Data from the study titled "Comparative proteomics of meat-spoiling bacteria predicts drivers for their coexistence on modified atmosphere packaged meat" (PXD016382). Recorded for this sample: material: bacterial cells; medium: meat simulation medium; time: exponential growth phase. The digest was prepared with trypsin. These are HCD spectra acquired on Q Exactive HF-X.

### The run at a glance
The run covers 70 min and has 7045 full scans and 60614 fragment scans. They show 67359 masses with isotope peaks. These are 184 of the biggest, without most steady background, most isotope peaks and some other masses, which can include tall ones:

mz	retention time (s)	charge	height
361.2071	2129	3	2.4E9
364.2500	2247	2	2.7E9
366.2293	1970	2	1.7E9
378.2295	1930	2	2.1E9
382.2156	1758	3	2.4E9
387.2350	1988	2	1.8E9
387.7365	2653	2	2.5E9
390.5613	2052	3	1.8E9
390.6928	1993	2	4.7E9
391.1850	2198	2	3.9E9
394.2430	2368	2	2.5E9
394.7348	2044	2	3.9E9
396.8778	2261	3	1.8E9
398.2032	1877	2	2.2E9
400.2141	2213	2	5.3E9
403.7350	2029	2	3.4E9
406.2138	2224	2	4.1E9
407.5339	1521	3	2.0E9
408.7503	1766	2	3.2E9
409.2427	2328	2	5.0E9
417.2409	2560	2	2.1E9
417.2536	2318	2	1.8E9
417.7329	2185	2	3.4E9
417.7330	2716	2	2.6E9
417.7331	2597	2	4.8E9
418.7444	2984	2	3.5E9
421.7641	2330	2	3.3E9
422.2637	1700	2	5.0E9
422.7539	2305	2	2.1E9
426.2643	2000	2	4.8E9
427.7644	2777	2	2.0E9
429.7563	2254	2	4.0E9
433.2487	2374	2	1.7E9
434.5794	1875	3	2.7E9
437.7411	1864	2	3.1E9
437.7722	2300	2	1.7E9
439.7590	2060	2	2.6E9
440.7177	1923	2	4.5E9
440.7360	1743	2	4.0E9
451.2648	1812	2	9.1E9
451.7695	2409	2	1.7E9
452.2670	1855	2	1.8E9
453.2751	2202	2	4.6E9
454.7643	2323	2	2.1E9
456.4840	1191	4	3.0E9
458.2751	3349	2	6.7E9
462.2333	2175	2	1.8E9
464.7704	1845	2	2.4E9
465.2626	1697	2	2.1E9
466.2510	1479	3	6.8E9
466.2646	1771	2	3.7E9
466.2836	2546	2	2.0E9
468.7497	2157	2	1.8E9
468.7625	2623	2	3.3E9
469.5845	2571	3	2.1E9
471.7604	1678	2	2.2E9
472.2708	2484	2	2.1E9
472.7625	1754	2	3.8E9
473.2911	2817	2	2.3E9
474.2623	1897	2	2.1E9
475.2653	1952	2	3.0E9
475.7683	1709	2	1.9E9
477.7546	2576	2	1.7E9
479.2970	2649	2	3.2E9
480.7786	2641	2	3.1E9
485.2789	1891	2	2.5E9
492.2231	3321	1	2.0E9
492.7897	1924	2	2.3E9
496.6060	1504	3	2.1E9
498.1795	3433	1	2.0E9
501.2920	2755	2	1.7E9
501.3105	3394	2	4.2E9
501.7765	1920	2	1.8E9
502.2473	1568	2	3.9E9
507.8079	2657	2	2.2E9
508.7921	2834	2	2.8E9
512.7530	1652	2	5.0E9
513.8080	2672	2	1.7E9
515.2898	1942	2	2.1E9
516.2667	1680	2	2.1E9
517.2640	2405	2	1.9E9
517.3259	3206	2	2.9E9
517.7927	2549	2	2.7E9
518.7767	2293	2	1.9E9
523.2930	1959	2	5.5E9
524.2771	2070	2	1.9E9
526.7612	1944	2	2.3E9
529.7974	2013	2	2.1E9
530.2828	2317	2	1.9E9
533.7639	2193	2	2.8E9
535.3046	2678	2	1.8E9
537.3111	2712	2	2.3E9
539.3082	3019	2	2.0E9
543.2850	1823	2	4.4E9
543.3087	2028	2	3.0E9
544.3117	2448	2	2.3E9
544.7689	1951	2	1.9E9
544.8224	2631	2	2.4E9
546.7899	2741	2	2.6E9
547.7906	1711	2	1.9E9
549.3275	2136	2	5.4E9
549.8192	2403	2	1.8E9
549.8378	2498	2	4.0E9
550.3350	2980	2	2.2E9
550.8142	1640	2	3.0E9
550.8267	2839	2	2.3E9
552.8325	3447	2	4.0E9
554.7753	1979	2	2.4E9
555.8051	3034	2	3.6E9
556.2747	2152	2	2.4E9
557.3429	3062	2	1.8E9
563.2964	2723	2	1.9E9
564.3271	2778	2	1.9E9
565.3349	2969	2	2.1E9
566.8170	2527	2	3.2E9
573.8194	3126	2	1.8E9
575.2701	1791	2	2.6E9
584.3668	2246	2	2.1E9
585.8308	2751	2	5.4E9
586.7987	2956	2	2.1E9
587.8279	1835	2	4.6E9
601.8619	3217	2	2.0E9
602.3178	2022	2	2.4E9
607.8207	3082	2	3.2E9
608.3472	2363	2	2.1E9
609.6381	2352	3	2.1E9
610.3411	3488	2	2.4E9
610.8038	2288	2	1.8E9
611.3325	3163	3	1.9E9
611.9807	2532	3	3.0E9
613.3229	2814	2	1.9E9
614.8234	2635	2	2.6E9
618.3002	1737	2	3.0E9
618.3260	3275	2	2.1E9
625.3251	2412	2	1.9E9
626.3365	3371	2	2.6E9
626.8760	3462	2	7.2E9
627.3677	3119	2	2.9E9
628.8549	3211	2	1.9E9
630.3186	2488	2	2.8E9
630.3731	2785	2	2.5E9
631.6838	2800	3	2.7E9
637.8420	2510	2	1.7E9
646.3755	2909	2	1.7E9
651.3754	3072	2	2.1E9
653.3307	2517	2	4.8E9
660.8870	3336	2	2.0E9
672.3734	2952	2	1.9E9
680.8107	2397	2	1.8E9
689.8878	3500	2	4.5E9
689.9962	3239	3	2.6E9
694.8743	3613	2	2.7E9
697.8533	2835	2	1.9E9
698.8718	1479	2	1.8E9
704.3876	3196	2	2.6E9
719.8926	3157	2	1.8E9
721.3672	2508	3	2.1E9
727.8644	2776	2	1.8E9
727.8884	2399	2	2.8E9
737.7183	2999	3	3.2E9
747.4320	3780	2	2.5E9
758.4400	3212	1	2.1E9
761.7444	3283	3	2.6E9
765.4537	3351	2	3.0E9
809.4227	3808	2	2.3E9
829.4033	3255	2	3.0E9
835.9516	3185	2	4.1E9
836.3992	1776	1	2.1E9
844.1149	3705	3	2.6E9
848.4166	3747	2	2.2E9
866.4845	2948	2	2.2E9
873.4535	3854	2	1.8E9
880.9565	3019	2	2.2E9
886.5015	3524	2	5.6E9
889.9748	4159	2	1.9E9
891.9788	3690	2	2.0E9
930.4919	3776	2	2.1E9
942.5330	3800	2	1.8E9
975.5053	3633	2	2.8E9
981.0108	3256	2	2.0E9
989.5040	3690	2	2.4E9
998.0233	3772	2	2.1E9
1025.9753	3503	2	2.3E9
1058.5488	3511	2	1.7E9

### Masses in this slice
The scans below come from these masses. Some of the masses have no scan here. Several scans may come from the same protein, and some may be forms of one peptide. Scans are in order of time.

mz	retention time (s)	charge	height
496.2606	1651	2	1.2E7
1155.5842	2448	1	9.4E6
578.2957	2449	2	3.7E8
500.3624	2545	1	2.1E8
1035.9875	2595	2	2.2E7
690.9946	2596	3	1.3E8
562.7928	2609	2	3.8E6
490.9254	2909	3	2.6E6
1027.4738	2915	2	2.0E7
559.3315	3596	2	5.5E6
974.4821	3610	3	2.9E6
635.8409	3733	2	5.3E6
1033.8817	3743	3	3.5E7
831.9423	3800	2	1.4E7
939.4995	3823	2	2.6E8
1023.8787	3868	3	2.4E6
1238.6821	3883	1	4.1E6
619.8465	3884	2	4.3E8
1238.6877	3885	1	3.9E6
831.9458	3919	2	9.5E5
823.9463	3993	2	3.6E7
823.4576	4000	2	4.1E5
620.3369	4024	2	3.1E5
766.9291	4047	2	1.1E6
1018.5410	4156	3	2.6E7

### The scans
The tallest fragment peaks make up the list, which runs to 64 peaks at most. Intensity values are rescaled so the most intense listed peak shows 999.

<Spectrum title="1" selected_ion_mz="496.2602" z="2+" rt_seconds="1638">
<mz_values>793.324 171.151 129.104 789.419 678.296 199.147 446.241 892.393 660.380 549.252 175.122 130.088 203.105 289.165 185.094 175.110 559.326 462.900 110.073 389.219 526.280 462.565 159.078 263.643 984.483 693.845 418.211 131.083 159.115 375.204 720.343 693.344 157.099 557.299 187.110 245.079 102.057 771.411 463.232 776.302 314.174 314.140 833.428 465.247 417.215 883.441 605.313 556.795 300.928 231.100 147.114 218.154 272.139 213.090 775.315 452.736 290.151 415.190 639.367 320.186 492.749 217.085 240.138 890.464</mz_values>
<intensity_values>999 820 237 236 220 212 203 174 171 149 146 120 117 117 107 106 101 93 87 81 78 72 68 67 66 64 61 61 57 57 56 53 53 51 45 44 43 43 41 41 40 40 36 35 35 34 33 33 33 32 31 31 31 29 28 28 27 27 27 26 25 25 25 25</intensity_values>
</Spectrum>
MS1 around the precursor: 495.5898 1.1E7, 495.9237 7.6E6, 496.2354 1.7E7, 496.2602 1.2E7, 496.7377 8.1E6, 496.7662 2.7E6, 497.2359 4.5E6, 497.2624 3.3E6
Peptide call: TTETIAAER (confidence 90%)
Fragment ions: 175.122 y(1), 375.204 y(3), 446.241 y(4), 559.326 y(5), 660.380 y(6), 789.419 y(7), 890.464 y(8), 203.105 b(2), 771.411 y(7)-H2O, 185.094 b(2)-H2O, 314.140 b(3)-H2O, 415.190 b(4)-H2O, 175.110 a(2), 102.057 imm E
Probably co-isolated: VVDEMENR [z=2] - 199.147 b(2), 289.165 y(2), 314.174 b(3), 418.211 y(3), 549.252 y(4), 678.296 y(5), 793.324 y(6), 892.393 y(7)

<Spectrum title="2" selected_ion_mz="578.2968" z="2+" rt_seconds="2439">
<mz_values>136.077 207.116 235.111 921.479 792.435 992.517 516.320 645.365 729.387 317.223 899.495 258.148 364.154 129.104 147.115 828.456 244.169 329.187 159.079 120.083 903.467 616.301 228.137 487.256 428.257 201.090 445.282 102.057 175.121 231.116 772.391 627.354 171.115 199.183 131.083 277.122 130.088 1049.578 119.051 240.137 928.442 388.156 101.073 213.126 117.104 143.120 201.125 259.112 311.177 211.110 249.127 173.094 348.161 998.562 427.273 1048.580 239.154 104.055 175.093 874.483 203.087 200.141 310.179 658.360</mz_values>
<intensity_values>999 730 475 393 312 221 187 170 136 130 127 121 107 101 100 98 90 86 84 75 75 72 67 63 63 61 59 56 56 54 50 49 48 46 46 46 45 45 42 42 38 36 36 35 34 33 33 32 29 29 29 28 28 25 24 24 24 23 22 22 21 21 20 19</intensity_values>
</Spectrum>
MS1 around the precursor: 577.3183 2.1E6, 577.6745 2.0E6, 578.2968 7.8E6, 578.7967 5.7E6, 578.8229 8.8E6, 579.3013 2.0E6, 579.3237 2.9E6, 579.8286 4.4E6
Peptide call: YAEFEAQGLK (confidence 99%)
Fragment ions: 147.115 y(1), 317.223 y(3), 445.282 y(4), 516.320 y(5), 645.365 y(6), 792.435 y(7), 921.479 y(8), 992.517 y(9), 235.111 b(2), 364.154 b(3), 129.104 y(1)-H2O, 130.088 y(1)-NH3, 427.273 y(4)-H2O, 428.257 y(4)-NH3, 627.354 y(6)-H2O, 903.467 y(8)-H2O, 207.116 a(2), 143.120 int(GL-CO), 171.115 int(GL), 173.094 int(AE-CO), 201.090 int(AE), 249.127 int(EF-CO), 259.112 int(EF-H2O), 277.122 int(EF), 348.161 int(AEF), 101.073 imm Q, 102.057 imm E, 120.083 imm F, 136.077 imm Y

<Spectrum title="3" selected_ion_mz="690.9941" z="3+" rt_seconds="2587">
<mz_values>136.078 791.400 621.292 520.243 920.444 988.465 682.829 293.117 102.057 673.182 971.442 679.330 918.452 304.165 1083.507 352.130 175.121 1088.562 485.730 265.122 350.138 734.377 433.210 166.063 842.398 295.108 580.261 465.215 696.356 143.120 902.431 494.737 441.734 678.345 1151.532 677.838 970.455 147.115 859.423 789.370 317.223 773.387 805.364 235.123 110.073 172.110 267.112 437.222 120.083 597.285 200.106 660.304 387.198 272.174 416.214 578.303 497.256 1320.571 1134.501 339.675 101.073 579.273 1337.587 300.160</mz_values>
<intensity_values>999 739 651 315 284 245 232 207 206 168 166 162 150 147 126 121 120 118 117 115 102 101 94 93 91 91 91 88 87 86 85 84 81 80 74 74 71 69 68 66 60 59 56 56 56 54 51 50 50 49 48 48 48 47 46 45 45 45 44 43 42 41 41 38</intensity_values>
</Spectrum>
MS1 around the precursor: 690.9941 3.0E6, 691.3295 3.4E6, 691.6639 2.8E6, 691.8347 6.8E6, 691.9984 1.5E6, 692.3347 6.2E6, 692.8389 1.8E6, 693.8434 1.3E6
Peptide call: QAPHYVYEYEGLTSEER (confidence 99%)
Fragment ions: 175.121 y(1), 304.165 y(2), 433.210 y(3), 520.243 y(4), 621.292 y(5), 734.377 y(6), 791.400 y(7), 920.444 y(8), 1083.507 y(9), 200.106 b(2), 597.285 b(5), 696.356 b(6), 859.423 b(7), 988.465 b(8), 494.737 b(8)++, 1151.532 b(9), 1337.587 b(11), 773.387 y(7)-H2O, 387.198 y(7)-H2O++, 902.431 y(8)-H2O, 416.214 b(4)-H2O, 579.273 b(5)-H2O, 580.261 b(5)-NH3, 678.345 b(6)-H2O, 679.330 b(6)-NH3, 339.675 b(6)-H2O++, 842.398 b(7)-NH3, 970.455 b(8)-H2O, 971.442 b(8)-NH3, 485.730 b(8)-H2O++, 1134.501 b(9)-NH3, 1320.571 b(11)-NH3, 101.073 a(1), 172.110 a(2), 235.123 int(PH), 265.122 int(YE-CO), 293.117 int(YE), 300.160 int(EGL), 350.138 int(YEG), 497.256 int(PHYV), 789.370 int(PHYVYE), 102.057 imm E, 110.073 imm H, 136.078 imm Y

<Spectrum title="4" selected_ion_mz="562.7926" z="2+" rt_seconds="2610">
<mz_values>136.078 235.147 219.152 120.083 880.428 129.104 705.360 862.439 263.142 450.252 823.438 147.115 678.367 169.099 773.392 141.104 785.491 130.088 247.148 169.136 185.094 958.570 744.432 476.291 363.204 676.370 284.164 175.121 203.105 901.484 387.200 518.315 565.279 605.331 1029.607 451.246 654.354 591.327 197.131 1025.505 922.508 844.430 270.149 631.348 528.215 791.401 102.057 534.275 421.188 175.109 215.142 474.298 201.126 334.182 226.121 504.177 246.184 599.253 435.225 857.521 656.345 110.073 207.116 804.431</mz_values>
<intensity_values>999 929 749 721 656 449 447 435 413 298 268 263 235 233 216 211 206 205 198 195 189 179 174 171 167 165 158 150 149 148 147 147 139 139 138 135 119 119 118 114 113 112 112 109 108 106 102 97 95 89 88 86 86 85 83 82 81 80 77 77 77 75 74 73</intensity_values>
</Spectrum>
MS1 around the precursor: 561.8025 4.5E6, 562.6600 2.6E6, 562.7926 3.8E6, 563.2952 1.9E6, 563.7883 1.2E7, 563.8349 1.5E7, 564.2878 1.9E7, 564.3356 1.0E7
Peptide call: VYAW[+15.9949]DDIVK (confidence 60%)
Fragment ions: 147.115 y(1), 246.184 y(2), 474.298 y(4), 791.401 y(6), 862.439 y(7), 1025.505 y(8), 263.142 b(2), 334.182 b(3), 129.104 y(1)-H2O, 130.088 y(1)-NH3, 773.392 y(6)-H2O, 387.200 y(6)-H2O++, 844.430 y(7)-H2O, 235.147 a(2), 504.177 int(AW[+15.9949]DD), 136.078 imm Y

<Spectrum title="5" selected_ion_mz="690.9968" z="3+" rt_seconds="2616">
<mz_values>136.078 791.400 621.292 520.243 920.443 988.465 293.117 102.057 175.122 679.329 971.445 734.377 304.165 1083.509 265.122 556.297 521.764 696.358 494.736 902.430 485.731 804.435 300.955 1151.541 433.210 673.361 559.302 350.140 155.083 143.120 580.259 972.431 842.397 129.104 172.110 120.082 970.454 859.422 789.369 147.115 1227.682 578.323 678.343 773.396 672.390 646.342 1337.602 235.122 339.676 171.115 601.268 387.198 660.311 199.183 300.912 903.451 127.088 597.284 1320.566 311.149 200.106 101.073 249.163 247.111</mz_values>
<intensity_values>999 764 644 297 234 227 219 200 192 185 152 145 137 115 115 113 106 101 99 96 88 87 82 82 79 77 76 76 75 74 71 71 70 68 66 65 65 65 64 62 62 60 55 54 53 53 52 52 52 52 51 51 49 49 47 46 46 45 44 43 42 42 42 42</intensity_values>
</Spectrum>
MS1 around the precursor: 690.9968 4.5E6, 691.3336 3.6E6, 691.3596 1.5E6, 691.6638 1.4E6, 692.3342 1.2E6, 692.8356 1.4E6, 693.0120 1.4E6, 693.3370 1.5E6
The same precursor as scan 3 and at about the same time. Shared peaks include scan 3's y(2), y(3), y(4), y(5), y(6), y(7), y(8) and y(9).
Peptide call: QAPHYVYEYEGLTSEER (confidence 99%)
Fragment ions: 175.122 y(1), 304.165 y(2), 433.210 y(3), 520.243 y(4), 621.292 y(5), 311.149 y(5)++, 734.377 y(6), 791.400 y(7), 920.443 y(8), 1083.509 y(9), 200.106 b(2), 597.284 b(5), 696.358 b(6), 859.422 b(7), 988.465 b(8), 494.736 b(8)++, 1151.541 b(9), 1337.602 b(11), 773.396 y(7)-H2O, 387.198 y(7)-H2O++, 902.430 y(8)-H2O, 580.259 b(5)-NH3, 678.343 b(6)-H2O, 679.329 b(6)-NH3, 339.676 b(6)-H2O++, 842.397 b(7)-NH3, 970.454 b(8)-H2O, 971.445 b(8)-NH3, 485.731 b(8)-H2O++, 1320.566 b(11)-NH3, 101.073 a(1), 172.110 a(2), 143.120 int(GL-CO), 171.115 int(GL), 235.122 int(PH), 265.122 int(YE-CO), 293.117 int(YE), 350.140 int(YEG), 789.369 int(PHYVYE), 102.057 imm E, 136.078 imm Y

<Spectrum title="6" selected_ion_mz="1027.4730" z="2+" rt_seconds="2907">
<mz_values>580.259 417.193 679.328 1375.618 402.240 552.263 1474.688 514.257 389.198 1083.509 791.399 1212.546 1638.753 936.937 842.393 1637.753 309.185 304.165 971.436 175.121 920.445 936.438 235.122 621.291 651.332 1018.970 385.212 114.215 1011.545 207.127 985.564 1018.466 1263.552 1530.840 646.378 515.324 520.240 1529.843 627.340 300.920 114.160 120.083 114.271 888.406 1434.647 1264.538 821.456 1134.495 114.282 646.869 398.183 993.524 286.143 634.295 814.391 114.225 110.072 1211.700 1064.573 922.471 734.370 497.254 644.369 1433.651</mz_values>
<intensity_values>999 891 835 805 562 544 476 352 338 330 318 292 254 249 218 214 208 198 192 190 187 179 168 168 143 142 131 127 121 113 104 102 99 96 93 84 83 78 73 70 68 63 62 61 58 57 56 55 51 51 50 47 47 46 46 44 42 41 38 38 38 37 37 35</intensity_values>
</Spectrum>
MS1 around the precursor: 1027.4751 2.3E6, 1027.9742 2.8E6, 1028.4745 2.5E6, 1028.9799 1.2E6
Compared with scan 3, this peptide measures about 17.03 Da lighter. The peaks in common include scan 3's y(1), y(2), y(4), y(5), y(6), y(7), y(8) and y(9). Moved by the same mass: that scan's b(5) to 580.259, b(6) to 679.328, b(7) to 842.393, b(8) to 971.436, b(9) to 1134.495.
Peptide call: [-17.0265]-QAPHYVYEYEGLTSEER (confidence 99%)
Fragment ions: 175.121 y(1), 304.165 y(2), 520.240 y(4), 621.291 y(5), 734.370 y(6), 791.399 y(7), 920.445 y(8), 1083.509 y(9), 1212.546 y(10), 1375.618 y(11), 1474.688 y(12), 1637.753 y(13), 936.438 y(15)++, 417.193 b(4), 580.259 b(5), 679.328 b(6), 842.393 b(7), 971.436 b(8), 1134.495 b(9), 1263.552 b(10), 1433.651 b(12), 389.198 a(4), 552.263 a(5), 651.332 a(6), 1018.466 precursor-H2O++, 207.127 int(PH-CO), 235.122 int(PH), 497.254 int(PHYV), 110.072 imm H, 936.937 y(15)++ 13C, 1018.970 precursor-H2O++ 13C, 1434.647 b(12) 13C, 1638.753 y(13) 13C

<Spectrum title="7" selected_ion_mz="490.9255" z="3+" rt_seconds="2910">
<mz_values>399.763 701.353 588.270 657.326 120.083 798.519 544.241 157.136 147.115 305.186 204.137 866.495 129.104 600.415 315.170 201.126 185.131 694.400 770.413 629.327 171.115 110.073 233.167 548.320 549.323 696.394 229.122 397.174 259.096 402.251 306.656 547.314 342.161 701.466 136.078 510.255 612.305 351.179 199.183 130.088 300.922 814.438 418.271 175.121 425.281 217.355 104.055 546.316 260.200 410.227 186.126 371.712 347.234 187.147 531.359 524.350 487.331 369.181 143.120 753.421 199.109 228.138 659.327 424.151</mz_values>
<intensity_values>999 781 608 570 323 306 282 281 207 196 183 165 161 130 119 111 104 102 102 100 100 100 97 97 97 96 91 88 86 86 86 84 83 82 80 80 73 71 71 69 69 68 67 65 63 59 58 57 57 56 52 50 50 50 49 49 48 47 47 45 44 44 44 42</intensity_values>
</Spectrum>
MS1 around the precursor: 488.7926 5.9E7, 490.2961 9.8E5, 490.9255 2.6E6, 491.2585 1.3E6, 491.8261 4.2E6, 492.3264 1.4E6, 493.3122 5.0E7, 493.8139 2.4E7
Peptide call: FGHMALIIN[-17.0265]GETGK (confidence 70%)
Fragment ions: 147.115 y(1), 204.137 y(2), 305.186 y(3), 588.270 y(6), 701.353 y(7), 351.179 y(7)++, 814.438 y(8), 342.161 b(3), 544.241 b(5), 657.326 b(6), 770.413 b(7), 129.104 y(1)-H2O, 130.088 y(1)-NH3, 186.126 y(2)-H2O, 629.327 a(6), 157.136 int(AL-CO), 185.131 int(AL), 397.174 int(IN[-17.0265]GE), 104.055 imm M, 110.073 imm H, 120.083 imm F

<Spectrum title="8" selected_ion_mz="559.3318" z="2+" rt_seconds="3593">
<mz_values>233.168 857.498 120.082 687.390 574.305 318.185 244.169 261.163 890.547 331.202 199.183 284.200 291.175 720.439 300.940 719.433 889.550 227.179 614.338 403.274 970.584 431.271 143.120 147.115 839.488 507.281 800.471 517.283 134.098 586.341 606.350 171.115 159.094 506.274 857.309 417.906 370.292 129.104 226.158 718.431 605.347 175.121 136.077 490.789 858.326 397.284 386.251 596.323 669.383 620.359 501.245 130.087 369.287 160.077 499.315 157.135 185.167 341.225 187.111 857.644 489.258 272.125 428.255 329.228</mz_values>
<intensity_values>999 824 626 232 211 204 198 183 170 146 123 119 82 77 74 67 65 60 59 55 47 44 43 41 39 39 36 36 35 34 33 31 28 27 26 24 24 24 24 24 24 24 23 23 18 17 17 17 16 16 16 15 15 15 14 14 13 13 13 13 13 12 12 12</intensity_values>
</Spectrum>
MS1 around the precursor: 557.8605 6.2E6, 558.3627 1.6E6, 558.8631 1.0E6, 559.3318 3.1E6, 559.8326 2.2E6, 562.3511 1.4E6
Peptide call: FIGLLGWSPK (confidence 99%)
Fragment ions: 147.115 y(1), 244.169 y(2), 331.202 y(3), 517.283 y(4), 574.305 y(5), 687.390 y(6), 800.471 y(7), 857.498 y(8), 970.584 y(9), 261.163 b(2), 318.185 b(3), 431.271 b(4), 129.104 y(1)-H2O, 130.087 y(1)-NH3, 226.158 y(2)-H2O, 669.383 y(6)-H2O, 839.488 y(8)-H2O, 233.168 a(2), 403.274 a(4), 143.120 int(IG-CO), 171.115 int(IG), 199.183 int(LL-CO), 227.179 int(LL), 284.200 int(IGL), 341.225 int(GLLG), 397.284 int(IGLL), 120.082 imm F, 159.094 imm W

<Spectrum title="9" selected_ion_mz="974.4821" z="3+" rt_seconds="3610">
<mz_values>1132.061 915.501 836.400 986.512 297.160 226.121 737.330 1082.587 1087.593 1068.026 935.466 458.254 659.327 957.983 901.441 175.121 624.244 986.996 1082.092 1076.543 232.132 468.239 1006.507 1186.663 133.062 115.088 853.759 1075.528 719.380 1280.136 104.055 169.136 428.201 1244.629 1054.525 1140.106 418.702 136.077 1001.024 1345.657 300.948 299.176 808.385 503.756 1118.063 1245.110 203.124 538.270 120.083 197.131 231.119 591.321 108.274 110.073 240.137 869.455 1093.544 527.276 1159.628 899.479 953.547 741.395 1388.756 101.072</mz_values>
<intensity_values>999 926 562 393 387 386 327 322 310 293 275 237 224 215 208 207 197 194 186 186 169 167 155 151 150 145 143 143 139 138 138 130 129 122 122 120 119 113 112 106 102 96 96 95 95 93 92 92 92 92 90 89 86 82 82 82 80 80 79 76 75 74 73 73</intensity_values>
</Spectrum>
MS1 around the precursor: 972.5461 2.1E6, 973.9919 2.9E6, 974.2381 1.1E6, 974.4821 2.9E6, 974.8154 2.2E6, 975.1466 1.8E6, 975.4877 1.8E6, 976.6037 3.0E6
Peptide call: RDENLLQFVEQYHELGYQPQAMVN (confidence 90%)
Fragment ions: 133.062 y(1), 232.132 y(2), 659.327 y(6), 741.395 b(6), 869.455 b(7), 1244.629 b(10), 901.441 b(14)++, 957.983 b(15)++, 1068.026 b(17)++, 1132.061 b(18)++, 1280.136 b(21)++, 1345.657 b(22)++, 297.160 int(PQA), 428.201 int(PQAM), 101.072 imm Q, 104.055 imm M, 110.073 imm H, 120.083 imm F, 136.077 imm Y

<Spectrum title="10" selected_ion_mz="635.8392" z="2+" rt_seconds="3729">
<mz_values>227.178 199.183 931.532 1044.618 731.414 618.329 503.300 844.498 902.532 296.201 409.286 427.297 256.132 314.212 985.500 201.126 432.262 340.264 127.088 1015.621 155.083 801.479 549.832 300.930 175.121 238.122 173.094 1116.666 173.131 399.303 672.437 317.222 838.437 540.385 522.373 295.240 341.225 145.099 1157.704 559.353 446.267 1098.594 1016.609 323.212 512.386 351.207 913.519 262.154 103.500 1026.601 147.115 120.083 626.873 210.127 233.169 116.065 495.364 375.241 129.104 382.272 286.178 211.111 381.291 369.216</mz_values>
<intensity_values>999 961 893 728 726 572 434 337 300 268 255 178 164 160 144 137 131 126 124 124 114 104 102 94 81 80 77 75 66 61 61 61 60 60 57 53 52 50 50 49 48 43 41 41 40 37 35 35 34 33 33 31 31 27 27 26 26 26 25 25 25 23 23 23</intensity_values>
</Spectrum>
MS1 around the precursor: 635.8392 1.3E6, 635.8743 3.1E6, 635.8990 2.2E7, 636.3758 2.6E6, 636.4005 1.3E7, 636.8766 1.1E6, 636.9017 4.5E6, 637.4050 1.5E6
Peptide call: no reliable match

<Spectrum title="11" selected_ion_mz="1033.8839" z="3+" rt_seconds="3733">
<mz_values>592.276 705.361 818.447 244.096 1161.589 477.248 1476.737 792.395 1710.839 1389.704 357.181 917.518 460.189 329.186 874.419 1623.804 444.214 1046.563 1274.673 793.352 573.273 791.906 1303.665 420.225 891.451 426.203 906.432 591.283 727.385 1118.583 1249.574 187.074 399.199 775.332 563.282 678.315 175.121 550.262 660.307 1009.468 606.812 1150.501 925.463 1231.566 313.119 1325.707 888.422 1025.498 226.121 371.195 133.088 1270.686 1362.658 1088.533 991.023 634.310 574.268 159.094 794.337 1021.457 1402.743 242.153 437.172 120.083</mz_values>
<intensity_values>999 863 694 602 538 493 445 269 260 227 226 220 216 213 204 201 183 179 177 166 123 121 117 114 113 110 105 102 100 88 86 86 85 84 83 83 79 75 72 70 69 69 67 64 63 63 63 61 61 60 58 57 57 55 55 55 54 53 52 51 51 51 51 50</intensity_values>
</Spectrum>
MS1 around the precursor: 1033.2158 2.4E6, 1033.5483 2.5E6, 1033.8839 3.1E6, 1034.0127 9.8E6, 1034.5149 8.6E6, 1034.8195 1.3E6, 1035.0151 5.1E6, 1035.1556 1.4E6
Peptide call: RDLDQVM[+15.9949]PQLIQELVNANLVSAADAETK via the M+2 peak (confidence 90%)
Fragment ions: 563.282 y(5), 634.310 y(6), 705.361 y(7), 792.395 y(8), 891.451 y(9), 1118.583 y(11), 1303.665 y(13), 1402.743 y(14), 727.385 b(6), 874.419 b(7), 550.262 b(9)++, 606.812 b(10)++, 1325.707 b(11), 791.906 b(13)++

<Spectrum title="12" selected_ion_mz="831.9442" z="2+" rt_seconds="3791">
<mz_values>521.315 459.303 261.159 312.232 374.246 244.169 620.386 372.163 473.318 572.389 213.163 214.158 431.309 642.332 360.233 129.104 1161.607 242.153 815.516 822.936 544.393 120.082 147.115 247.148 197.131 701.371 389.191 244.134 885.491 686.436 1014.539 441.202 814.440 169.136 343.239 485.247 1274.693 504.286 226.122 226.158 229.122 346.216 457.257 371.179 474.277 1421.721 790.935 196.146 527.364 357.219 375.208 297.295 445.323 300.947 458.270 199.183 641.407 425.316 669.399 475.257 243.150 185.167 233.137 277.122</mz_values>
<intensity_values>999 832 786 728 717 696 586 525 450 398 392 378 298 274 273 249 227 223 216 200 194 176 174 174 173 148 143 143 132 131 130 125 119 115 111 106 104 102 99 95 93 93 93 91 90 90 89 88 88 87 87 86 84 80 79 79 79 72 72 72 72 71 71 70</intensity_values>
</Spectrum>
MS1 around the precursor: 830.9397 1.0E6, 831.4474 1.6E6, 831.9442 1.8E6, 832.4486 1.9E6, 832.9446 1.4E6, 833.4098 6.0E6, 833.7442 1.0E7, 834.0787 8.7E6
Peptide call: QIM[+15.9949]IFEALGWDVPK (confidence 99%)
Fragment ions: 147.115 y(1), 244.169 y(2), 343.239 y(3), 458.270 y(4), 701.371 y(6), 885.491 y(8), 1014.539 y(9), 1161.607 y(10), 1274.693 y(11), 1421.721 y(12), 242.153 b(2), 389.191 b(3), 129.104 y(1)-H2O, 226.158 y(2)-H2O, 371.179 b(3)-H2O, 372.163 b(3)-NH3, 485.247 b(4)-NH3, 214.158 a(2), 822.936 precursor-H2O++, 120.082 imm F

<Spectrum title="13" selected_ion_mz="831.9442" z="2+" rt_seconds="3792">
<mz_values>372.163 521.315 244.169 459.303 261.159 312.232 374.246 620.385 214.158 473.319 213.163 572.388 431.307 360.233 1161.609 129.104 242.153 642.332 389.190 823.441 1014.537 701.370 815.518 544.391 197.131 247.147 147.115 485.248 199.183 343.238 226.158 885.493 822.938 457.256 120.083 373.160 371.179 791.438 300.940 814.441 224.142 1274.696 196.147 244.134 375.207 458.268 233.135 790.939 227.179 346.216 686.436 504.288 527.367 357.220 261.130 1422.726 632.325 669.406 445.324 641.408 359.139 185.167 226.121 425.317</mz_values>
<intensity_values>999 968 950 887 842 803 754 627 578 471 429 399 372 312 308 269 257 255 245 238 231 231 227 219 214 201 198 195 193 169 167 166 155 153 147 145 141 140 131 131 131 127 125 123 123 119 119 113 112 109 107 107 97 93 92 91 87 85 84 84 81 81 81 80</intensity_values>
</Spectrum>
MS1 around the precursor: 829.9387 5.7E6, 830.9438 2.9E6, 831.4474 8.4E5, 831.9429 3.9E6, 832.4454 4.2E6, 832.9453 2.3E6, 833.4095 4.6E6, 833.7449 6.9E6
The same precursor as scan 12 and at about the same time. Recurring here: that scan's y(2), y(3), y(4), y(6), y(8), y(9), y(10) and y(11).
Peptide call: QIM[+15.9949]IFEALGWDVPK (confidence 99%)
Fragment ions: 147.115 y(1), 244.169 y(2), 343.238 y(3), 458.268 y(4), 701.370 y(6), 885.493 y(8), 1014.537 y(9), 1161.609 y(10), 1274.696 y(11), 242.153 b(2), 389.190 b(3), 129.104 y(1)-H2O, 226.158 y(2)-H2O, 224.142 b(2)-H2O, 371.179 b(3)-H2O, 372.163 b(3)-NH3, 485.248 b(4)-NH3, 632.325 b(5)-NH3, 214.158 a(2), 822.938 precursor-H2O++, 359.139 int(GWD), 120.083 imm F, 823.441 precursor-H2O++ 13C

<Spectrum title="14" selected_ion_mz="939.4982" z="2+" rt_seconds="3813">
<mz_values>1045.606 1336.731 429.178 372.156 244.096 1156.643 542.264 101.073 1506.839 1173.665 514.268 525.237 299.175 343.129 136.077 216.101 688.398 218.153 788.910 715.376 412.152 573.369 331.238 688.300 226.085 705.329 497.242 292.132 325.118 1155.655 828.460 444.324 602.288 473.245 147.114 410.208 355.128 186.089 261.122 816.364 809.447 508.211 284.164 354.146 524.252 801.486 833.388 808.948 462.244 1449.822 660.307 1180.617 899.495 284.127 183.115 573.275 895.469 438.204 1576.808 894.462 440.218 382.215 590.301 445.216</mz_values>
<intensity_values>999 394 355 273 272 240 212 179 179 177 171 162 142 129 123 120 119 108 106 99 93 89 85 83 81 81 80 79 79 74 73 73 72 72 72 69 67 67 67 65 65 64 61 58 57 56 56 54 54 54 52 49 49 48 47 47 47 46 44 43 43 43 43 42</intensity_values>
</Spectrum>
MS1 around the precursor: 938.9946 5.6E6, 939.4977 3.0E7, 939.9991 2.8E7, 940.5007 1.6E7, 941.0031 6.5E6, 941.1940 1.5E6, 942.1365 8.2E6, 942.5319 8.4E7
Peptide call: NEQGLYQPFIDELLAK (confidence 99%)
Fragment ions: 147.114 y(1), 218.153 y(2), 331.238 y(3), 444.324 y(4), 573.369 y(5), 688.398 y(6), 801.486 y(7), 1045.606 y(9), 1173.665 y(10), 1336.731 y(11), 1449.822 y(12), 1506.839 y(13), 244.096 b(2), 372.156 b(3), 429.178 b(4), 542.264 b(5), 705.329 b(6), 833.388 b(7), 1155.655 y(10)-H2O, 1156.643 y(10)-NH3, 808.948 y(14)-H2O++, 809.447 y(14)-NH3++, 226.085 b(2)-H2O, 354.146 b(3)-H2O, 355.128 b(3)-NH3, 412.152 b(4)-NH3, 524.252 b(5)-H2O, 525.237 b(5)-NH3, 688.300 b(6)-NH3, 816.364 b(7)-NH3, 216.101 a(2), 514.268 a(5), 186.089 int(QG), 292.132 int(YQ), 299.175 int(QGL), 462.244 int(QGLY), 473.245 int(PFID), 602.288 int(PFIDE), 715.376 int(PFIDEL), 101.073 imm Q, 136.077 imm Y

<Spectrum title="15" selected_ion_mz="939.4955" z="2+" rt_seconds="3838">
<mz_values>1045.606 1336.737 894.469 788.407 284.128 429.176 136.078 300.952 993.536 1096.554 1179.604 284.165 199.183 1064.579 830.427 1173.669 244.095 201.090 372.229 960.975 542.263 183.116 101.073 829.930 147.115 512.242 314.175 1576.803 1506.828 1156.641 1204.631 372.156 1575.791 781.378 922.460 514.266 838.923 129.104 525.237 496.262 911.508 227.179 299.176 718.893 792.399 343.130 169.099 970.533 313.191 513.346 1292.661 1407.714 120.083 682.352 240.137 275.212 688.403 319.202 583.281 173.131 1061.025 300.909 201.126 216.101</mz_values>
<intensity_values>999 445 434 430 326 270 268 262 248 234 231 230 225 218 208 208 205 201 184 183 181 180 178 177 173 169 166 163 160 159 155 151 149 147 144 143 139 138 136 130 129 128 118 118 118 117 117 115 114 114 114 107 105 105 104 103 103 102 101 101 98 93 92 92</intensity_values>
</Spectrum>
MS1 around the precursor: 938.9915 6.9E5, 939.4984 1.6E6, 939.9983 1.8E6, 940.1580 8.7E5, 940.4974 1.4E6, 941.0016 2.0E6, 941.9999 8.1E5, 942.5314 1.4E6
The same precursor as scan 14 and at about the same time. Recurring here: that scan's b(4), b(5), y(1), y(6), y(9), y(10), y(11) and y(13).
Peptide call: NEQGLYQPFIDELLAK (confidence 90%)
Fragment ions: 147.115 y(1), 688.403 y(6), 1045.606 y(9), 1173.669 y(10), 1336.737 y(11), 1506.828 y(13), 244.095 b(2), 372.156 b(3), 429.176 b(4), 542.263 b(5), 129.104 y(1)-H2O, 201.126 y(2)-NH3, 1156.641 y(10)-NH3, 525.237 b(5)-NH3, 216.101 a(2), 514.266 a(5), 299.176 int(QGL), 101.073 imm Q, 120.083 imm F, 136.078 imm Y

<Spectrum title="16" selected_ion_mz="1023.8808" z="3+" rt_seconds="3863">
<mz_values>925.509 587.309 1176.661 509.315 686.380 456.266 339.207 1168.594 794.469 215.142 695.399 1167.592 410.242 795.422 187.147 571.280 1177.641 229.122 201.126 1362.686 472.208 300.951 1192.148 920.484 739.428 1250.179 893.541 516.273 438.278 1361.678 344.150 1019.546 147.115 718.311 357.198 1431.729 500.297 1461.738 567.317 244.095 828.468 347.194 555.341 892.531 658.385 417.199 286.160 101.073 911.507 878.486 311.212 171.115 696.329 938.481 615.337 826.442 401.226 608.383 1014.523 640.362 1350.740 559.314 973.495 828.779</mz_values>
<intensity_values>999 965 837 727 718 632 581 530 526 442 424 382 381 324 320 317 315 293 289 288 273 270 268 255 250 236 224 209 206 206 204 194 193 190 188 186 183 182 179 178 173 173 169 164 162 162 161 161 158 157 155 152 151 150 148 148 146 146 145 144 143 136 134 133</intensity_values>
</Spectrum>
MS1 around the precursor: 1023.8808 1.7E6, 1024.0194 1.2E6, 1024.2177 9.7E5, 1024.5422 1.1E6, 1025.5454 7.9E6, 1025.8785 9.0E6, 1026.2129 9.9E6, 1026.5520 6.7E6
Peptide call: DLDQVM[+15.9949]PQLIQELVNANLVSAADAETKK (confidence 90%)
Fragment ions: 147.115 y(1), 920.484 y(9), 1019.546 y(10), 1176.661 y(22)++, 1250.179 y(23)++, 229.122 b(2), 344.150 b(3), 472.208 b(4), 571.280 b(5), 718.311 b(6), 559.314 y(5)-NH3, 615.337 y(12)-NH3++, 878.486 y(17)-NH3++, 201.126 a(2), 101.073 imm Q

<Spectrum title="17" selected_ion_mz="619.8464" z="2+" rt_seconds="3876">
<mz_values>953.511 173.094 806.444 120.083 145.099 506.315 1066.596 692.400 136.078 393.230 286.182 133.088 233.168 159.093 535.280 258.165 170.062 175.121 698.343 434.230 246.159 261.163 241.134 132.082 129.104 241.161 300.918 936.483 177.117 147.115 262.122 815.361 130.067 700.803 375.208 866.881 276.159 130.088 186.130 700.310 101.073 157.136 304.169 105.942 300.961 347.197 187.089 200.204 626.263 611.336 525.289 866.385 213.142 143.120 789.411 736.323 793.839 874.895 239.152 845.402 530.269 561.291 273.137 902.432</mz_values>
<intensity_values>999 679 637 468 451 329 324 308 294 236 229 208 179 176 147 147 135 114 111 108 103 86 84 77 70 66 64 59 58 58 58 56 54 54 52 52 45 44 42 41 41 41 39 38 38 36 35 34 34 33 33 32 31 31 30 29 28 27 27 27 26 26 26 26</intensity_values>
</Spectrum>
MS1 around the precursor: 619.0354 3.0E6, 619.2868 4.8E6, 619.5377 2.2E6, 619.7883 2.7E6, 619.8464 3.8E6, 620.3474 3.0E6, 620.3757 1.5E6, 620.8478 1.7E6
Peptide call: TAIFNWLFAR (confidence 99%)
Fragment ions: 175.121 y(1), 246.159 y(2), 393.230 y(3), 506.315 y(4), 692.400 y(5), 806.444 y(6), 953.511 y(7), 1066.596 y(8), 173.094 b(2), 286.182 b(3), 789.411 y(6)-NH3, 936.483 y(7)-NH3, 525.289 y(8)-NH3++, 530.269 b(5)-NH3, 145.099 a(2), 611.336 precursor-NH3++, 233.168 int(IF-CO), 261.163 int(IF), 262.122 int(FN), 375.208 int(IFN), 561.291 int(IFNW), 120.083 imm F, 159.093 imm W

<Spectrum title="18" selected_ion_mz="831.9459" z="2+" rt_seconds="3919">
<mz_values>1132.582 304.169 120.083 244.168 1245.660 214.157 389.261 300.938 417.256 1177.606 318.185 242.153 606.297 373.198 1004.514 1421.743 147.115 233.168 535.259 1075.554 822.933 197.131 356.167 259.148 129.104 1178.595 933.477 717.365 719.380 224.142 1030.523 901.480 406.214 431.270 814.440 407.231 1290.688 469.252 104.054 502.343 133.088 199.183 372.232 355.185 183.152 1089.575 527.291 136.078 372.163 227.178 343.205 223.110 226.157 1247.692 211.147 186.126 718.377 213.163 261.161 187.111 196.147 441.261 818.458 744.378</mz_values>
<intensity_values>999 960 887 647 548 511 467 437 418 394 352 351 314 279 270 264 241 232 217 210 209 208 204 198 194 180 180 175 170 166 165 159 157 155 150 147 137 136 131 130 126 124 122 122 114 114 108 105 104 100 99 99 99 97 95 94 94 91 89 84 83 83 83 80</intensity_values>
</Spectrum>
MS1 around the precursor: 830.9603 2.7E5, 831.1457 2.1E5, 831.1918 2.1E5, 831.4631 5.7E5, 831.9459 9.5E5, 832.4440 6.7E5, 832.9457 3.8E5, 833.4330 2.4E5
The same precursor as scan 12, but 2 min later. A modification may sit on another residue here, which would move the fragments between the two sites. Shared peaks include that scan's b(2), y(1), y(2) and y(12).
Peptide call: QIMIFEALGW[+15.9949]DVPK (confidence 70%)
Fragment ions: 147.115 y(1), 244.168 y(2), 717.365 y(6), 901.480 y(8), 1030.523 y(9), 1177.606 y(10), 1290.688 y(11), 1421.743 y(12), 242.153 b(2), 373.198 b(3), 129.104 y(1)-H2O, 226.157 y(2)-H2O, 224.142 b(2)-H2O, 355.185 b(3)-H2O, 356.167 b(3)-NH3, 469.252 b(4)-NH3, 744.378 b(6)-H2O, 214.157 a(2), 822.933 precursor-H2O++, 104.054 imm M, 120.083 imm F

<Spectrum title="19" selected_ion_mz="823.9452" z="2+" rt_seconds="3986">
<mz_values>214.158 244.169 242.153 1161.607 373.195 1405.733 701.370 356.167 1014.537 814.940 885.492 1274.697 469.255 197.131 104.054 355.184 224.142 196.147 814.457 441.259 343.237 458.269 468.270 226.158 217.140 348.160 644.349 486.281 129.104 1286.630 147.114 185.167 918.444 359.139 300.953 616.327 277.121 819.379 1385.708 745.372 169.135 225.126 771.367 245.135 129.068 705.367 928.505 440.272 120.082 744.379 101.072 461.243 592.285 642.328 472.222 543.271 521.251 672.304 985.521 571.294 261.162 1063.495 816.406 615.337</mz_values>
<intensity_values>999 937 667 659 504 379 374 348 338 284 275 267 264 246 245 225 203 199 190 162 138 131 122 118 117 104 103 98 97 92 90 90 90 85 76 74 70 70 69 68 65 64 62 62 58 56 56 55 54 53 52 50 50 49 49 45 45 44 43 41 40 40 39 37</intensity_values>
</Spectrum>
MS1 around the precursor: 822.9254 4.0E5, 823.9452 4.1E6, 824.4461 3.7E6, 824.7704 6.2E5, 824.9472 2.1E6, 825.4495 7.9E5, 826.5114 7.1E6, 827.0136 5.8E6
Compared with scan 12, the neutral mass is about 16.00 Da lighter. The peaks in common include that scan's y(2), y(3), y(4), y(6), y(8), y(9), y(10) and y(11). Shifted by that mass: scan 12's b(3) to 373.195, y(12) to 1405.733.
Peptide call: QIMIFEALGWDVPK (confidence 99%)
Fragment ions: 147.114 y(1), 244.169 y(2), 343.237 y(3), 458.269 y(4), 644.349 y(5), 701.370 y(6), 814.457 y(7), 885.492 y(8), 1014.537 y(9), 1161.607 y(10), 1274.697 y(11), 1405.733 y(12), 242.153 b(2), 373.195 b(3), 486.281 b(4), 129.104 y(1)-H2O, 226.158 y(2)-H2O, 224.142 b(2)-H2O, 225.126 b(2)-NH3, 355.184 b(3)-H2O, 356.167 b(3)-NH3, 468.270 b(4)-H2O, 469.255 b(4)-NH3, 615.337 b(5)-H2O, 616.327 b(5)-NH3, 744.379 b(6)-H2O, 745.372 b(6)-NH3, 816.406 b(7)-NH3, 928.505 b(8)-H2O, 985.521 b(9)-H2O, 1286.630 b(11)-H2O, 1385.708 b(12)-H2O, 101.072 a(1), 214.158 a(2), 814.940 precursor-H2O++, 169.135 int(VP-CO), 197.131 int(VP), 217.140 int(IM-CO), 245.135 int(IM), 261.162 int(IF), 277.121 int(FE), 348.160 int(FEA), 359.139 int(GWD), 461.243 int(IFEA), 472.222 int(LGWD), 521.251 int(MIFE), 104.054 imm M, 120.082 imm F

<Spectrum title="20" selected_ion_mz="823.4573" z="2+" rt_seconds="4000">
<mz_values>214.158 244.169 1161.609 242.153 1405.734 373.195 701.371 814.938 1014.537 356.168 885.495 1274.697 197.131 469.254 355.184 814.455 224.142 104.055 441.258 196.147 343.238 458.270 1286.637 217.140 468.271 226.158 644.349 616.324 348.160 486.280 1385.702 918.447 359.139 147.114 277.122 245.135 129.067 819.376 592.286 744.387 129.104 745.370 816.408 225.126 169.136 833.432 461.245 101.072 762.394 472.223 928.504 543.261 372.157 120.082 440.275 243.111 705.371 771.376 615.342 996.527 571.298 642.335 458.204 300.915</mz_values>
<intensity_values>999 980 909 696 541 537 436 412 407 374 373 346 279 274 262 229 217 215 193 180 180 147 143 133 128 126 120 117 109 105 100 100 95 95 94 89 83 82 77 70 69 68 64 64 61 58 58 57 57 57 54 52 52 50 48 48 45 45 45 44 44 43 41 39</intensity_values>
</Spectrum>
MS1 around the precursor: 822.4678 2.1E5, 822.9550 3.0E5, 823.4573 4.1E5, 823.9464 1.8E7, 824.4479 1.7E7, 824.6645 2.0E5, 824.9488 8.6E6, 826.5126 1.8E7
Peptide call: QIMIFEALGWNVPK (confidence 99%)
Fragment ions: 147.114 y(1), 244.169 y(2), 343.238 y(3), 242.153 b(2), 373.195 b(3), 486.280 b(4), 762.394 b(6), 833.432 b(7), 129.104 y(1)-H2O, 226.158 y(2)-H2O, 996.527 y(9)-NH3, 224.142 b(2)-H2O, 225.126 b(2)-NH3, 355.184 b(3)-H2O, 356.168 b(3)-NH3, 468.271 b(4)-H2O, 469.254 b(4)-NH3, 615.342 b(5)-H2O, 616.324 b(5)-NH3, 744.387 b(6)-H2O, 745.370 b(6)-NH3, 816.408 b(7)-NH3, 928.504 b(8)-H2O, 1286.637 b(11)-NH3, 1385.702 b(12)-NH3, 101.072 a(1), 214.158 a(2), 814.455 precursor-H2O++, 814.938 precursor-NH3++, 169.136 int(VP-CO), 197.131 int(VP), 217.140 int(IM-CO), 245.135 int(IM), 277.122 int(FE), 348.160 int(FEA), 461.245 int(IFEA), 104.055 imm M, 120.082 imm F

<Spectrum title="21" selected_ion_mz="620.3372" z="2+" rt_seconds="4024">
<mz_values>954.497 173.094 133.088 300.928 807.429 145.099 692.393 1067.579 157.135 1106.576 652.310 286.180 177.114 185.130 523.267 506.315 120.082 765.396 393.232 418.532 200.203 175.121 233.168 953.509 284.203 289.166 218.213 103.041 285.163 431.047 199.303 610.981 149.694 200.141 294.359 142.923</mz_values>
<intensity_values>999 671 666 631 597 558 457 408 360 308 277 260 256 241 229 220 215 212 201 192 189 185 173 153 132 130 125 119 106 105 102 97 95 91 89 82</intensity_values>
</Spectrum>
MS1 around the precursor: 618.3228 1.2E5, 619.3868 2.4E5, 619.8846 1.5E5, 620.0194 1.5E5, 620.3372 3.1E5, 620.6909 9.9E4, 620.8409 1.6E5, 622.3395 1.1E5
Compared with scan 17, the neutral mass is about 0.98 Da heavier. Recurring here: scan 17's b(2), b(3), y(1), y(3), y(4) and y(5). Shifted by that mass: scan 17's y(6) to 807.429, y(7) to 954.497, y(8) to 1067.579.
Peptide call: TAIFN[+0.9840]WLFAR (confidence 99%)
Fragment ions: 175.121 y(1), 393.232 y(3), 506.315 y(4), 692.393 y(5), 807.429 y(6), 954.497 y(7), 1067.579 y(8), 173.094 b(2), 286.180 b(3), 145.099 a(2), 157.135 int(AI-CO), 185.130 int(AI), 120.082 imm F

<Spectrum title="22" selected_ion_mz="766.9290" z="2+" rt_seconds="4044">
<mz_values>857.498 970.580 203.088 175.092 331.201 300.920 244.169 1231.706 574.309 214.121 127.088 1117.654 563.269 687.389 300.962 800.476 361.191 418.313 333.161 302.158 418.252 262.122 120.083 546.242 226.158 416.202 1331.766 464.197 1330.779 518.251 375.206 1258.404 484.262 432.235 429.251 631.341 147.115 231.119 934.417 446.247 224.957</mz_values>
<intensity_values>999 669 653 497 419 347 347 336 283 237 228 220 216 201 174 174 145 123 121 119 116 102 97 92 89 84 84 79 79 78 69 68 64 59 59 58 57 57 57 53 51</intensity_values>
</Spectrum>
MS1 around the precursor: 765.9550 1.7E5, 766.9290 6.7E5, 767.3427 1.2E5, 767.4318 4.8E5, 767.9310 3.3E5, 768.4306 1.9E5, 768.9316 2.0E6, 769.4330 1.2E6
Compared with scan 8, this peptide measures about 415.19 Da heavier. Shared peaks include scan 8's y(1), y(2), y(3), y(5), y(6), y(7), y(8) and y(9).
Peptide call: AMVNFIGLLGWSPK (confidence 99%)
Fragment ions: 147.115 y(1), 244.169 y(2), 331.201 y(3), 574.309 y(5), 687.389 y(6), 800.476 y(7), 857.498 y(8), 429.251 y(8)++, 970.580 y(9), 1117.654 y(10), 1231.706 y(11), 1330.779 y(12), 203.088 b(2), 302.158 b(3), 416.202 b(4), 563.269 b(5), 226.158 y(2)-H2O, 546.242 b(5)-NH3, 175.092 a(2), 214.121 int(VN), 231.119 int(MV), 262.122 int(NF), 361.191 int(VNF), 375.206 int(NFI), 120.083 imm F

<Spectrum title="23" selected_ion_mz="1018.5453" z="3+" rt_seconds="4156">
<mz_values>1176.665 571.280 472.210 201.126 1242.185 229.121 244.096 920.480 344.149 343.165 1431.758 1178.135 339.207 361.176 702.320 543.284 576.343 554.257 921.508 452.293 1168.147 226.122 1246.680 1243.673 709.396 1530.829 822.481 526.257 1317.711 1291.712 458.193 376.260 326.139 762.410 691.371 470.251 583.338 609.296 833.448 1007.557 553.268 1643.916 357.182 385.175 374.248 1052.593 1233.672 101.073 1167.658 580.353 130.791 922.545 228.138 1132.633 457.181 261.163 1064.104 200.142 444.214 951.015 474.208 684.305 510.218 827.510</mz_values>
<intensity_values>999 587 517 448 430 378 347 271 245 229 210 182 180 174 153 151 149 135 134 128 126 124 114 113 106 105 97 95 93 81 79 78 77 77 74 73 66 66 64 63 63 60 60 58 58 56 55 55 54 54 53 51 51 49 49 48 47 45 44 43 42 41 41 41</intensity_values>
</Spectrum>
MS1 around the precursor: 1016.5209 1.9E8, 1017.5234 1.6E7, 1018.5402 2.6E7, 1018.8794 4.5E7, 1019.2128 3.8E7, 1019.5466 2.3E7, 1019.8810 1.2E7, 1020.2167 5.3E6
Against scan 16, the neutral mass is about 16.01 Da lighter. Shared peaks include scan 16's b(2), b(3), b(4), b(5), y(9) and y(22)++. Moved by the same mass, divided by the ion's charge: that scan's b(6) to 702.320, y(23)++ to 1242.185.
Peptide call: DLDQVMPQLIQELVNANLVSAADAETKK (confidence 99%)
Fragment ions: 376.260 y(3), 576.343 y(5), 691.371 y(6), 762.410 y(7), 833.448 y(8), 920.480 y(9), 1132.633 y(11), 1246.680 y(12), 1317.711 y(13), 1431.758 y(14), 1530.829 y(15), 1643.916 y(16), 951.015 y(18)++, 1007.557 y(19)++, 1064.104 y(20)++, 1176.665 y(22)++, 1242.185 y(23)++, 1291.712 y(24)++, 229.121 b(2), 344.149 b(3), 472.210 b(4), 571.280 b(5), 702.320 b(6), 1167.658 y(22)-H2O++, 1168.147 y(22)-NH3++, 1233.672 y(23)-NH3++, 326.139 b(3)-H2O, 553.268 b(5)-H2O, 554.257 b(5)-NH3, 684.305 b(6)-H2O, 201.126 a(2), 444.214 a(4), 543.284 a(5), 200.142 int(QV-CO), 226.122 int(PQ), 228.138 int(QV), 244.096 int(DQ), 339.207 int(PQL), 343.165 int(DQV), 357.182 int(LDQ), 452.293 int(PQLI), 470.251 int(MPQL), 474.208 int(DQVM), 580.353 int(PQLIQ), 709.396 int(PQLIQE), 101.073 imm Q

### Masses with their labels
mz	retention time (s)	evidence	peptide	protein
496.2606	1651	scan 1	TTETIAAER	gltX
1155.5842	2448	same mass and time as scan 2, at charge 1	YAEFEAQGLK	gltX
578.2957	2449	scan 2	YAEFEAQGLK	gltX
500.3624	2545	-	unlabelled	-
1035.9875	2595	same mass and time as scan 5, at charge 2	QAPHYVYEYEGLTSEER	gltX
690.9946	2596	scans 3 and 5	QAPHYVYEYEGLTSEER	gltX
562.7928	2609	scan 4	VYAW[+15.9949]DDIVK (uncertain)	gltX, if the peptide is right
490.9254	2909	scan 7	FGHMALIIN[-17.0265]GETGK (uncertain)	gltX, if the peptide is right
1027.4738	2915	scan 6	[-17.0265]-QAPHYVYEYEGLTSEER	gltX
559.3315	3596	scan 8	FIGLLGWSPK	gltX
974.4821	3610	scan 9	RDENLLQFVEQYHELGYQPQAMVN	gltX
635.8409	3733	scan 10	unlabelled	-
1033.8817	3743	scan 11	RDLDQVM[+15.9949]PQLIQELVNANLVSAADAETK via the M+2 peak	a variant or close relative of gltX
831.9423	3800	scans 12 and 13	QIM[+15.9949]IFEALGWDVPK	gltX (or a close relative)
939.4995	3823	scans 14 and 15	NEQGLYQPFIDELLAK	gltX
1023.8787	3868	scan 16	DLDQVM[+15.9949]PQLIQELVNANLVSAADAETKK	a variant or close relative of gltX
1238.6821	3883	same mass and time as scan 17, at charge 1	TAIFNWLFAR	gltX
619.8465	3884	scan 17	TAIFNWLFAR	gltX
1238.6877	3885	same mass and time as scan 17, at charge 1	TAIFNWLFAR	gltX
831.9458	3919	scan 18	QIMIFEALGW[+15.9949]DVPK (uncertain)	gltX (or a close relative), if the peptide is right
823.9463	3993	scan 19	QIMIFEALGWDVPK	gltX (or a close relative)
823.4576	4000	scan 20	QIMIFEALGWNVPK	gltX
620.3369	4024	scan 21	TAIFN[+0.9840]WLFAR	gltX
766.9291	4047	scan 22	AMVNFIGLLGWSPK	gltX
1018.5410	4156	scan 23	DLDQVMPQLIQELVNANLVSAADAETKK	a variant or close relative of gltX

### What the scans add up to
- Scans 1, 2, 3, 5, 6, 8, 9, 11, 12, 13, 14, 15, 16, 17, 19, 20, 21, 22 and 23: 12 peptides of Glutamate--tRNA ligase (gltX, A0ABM9V7U8) or of its close relatives. Scans 4, 7 and 18 may belong here too.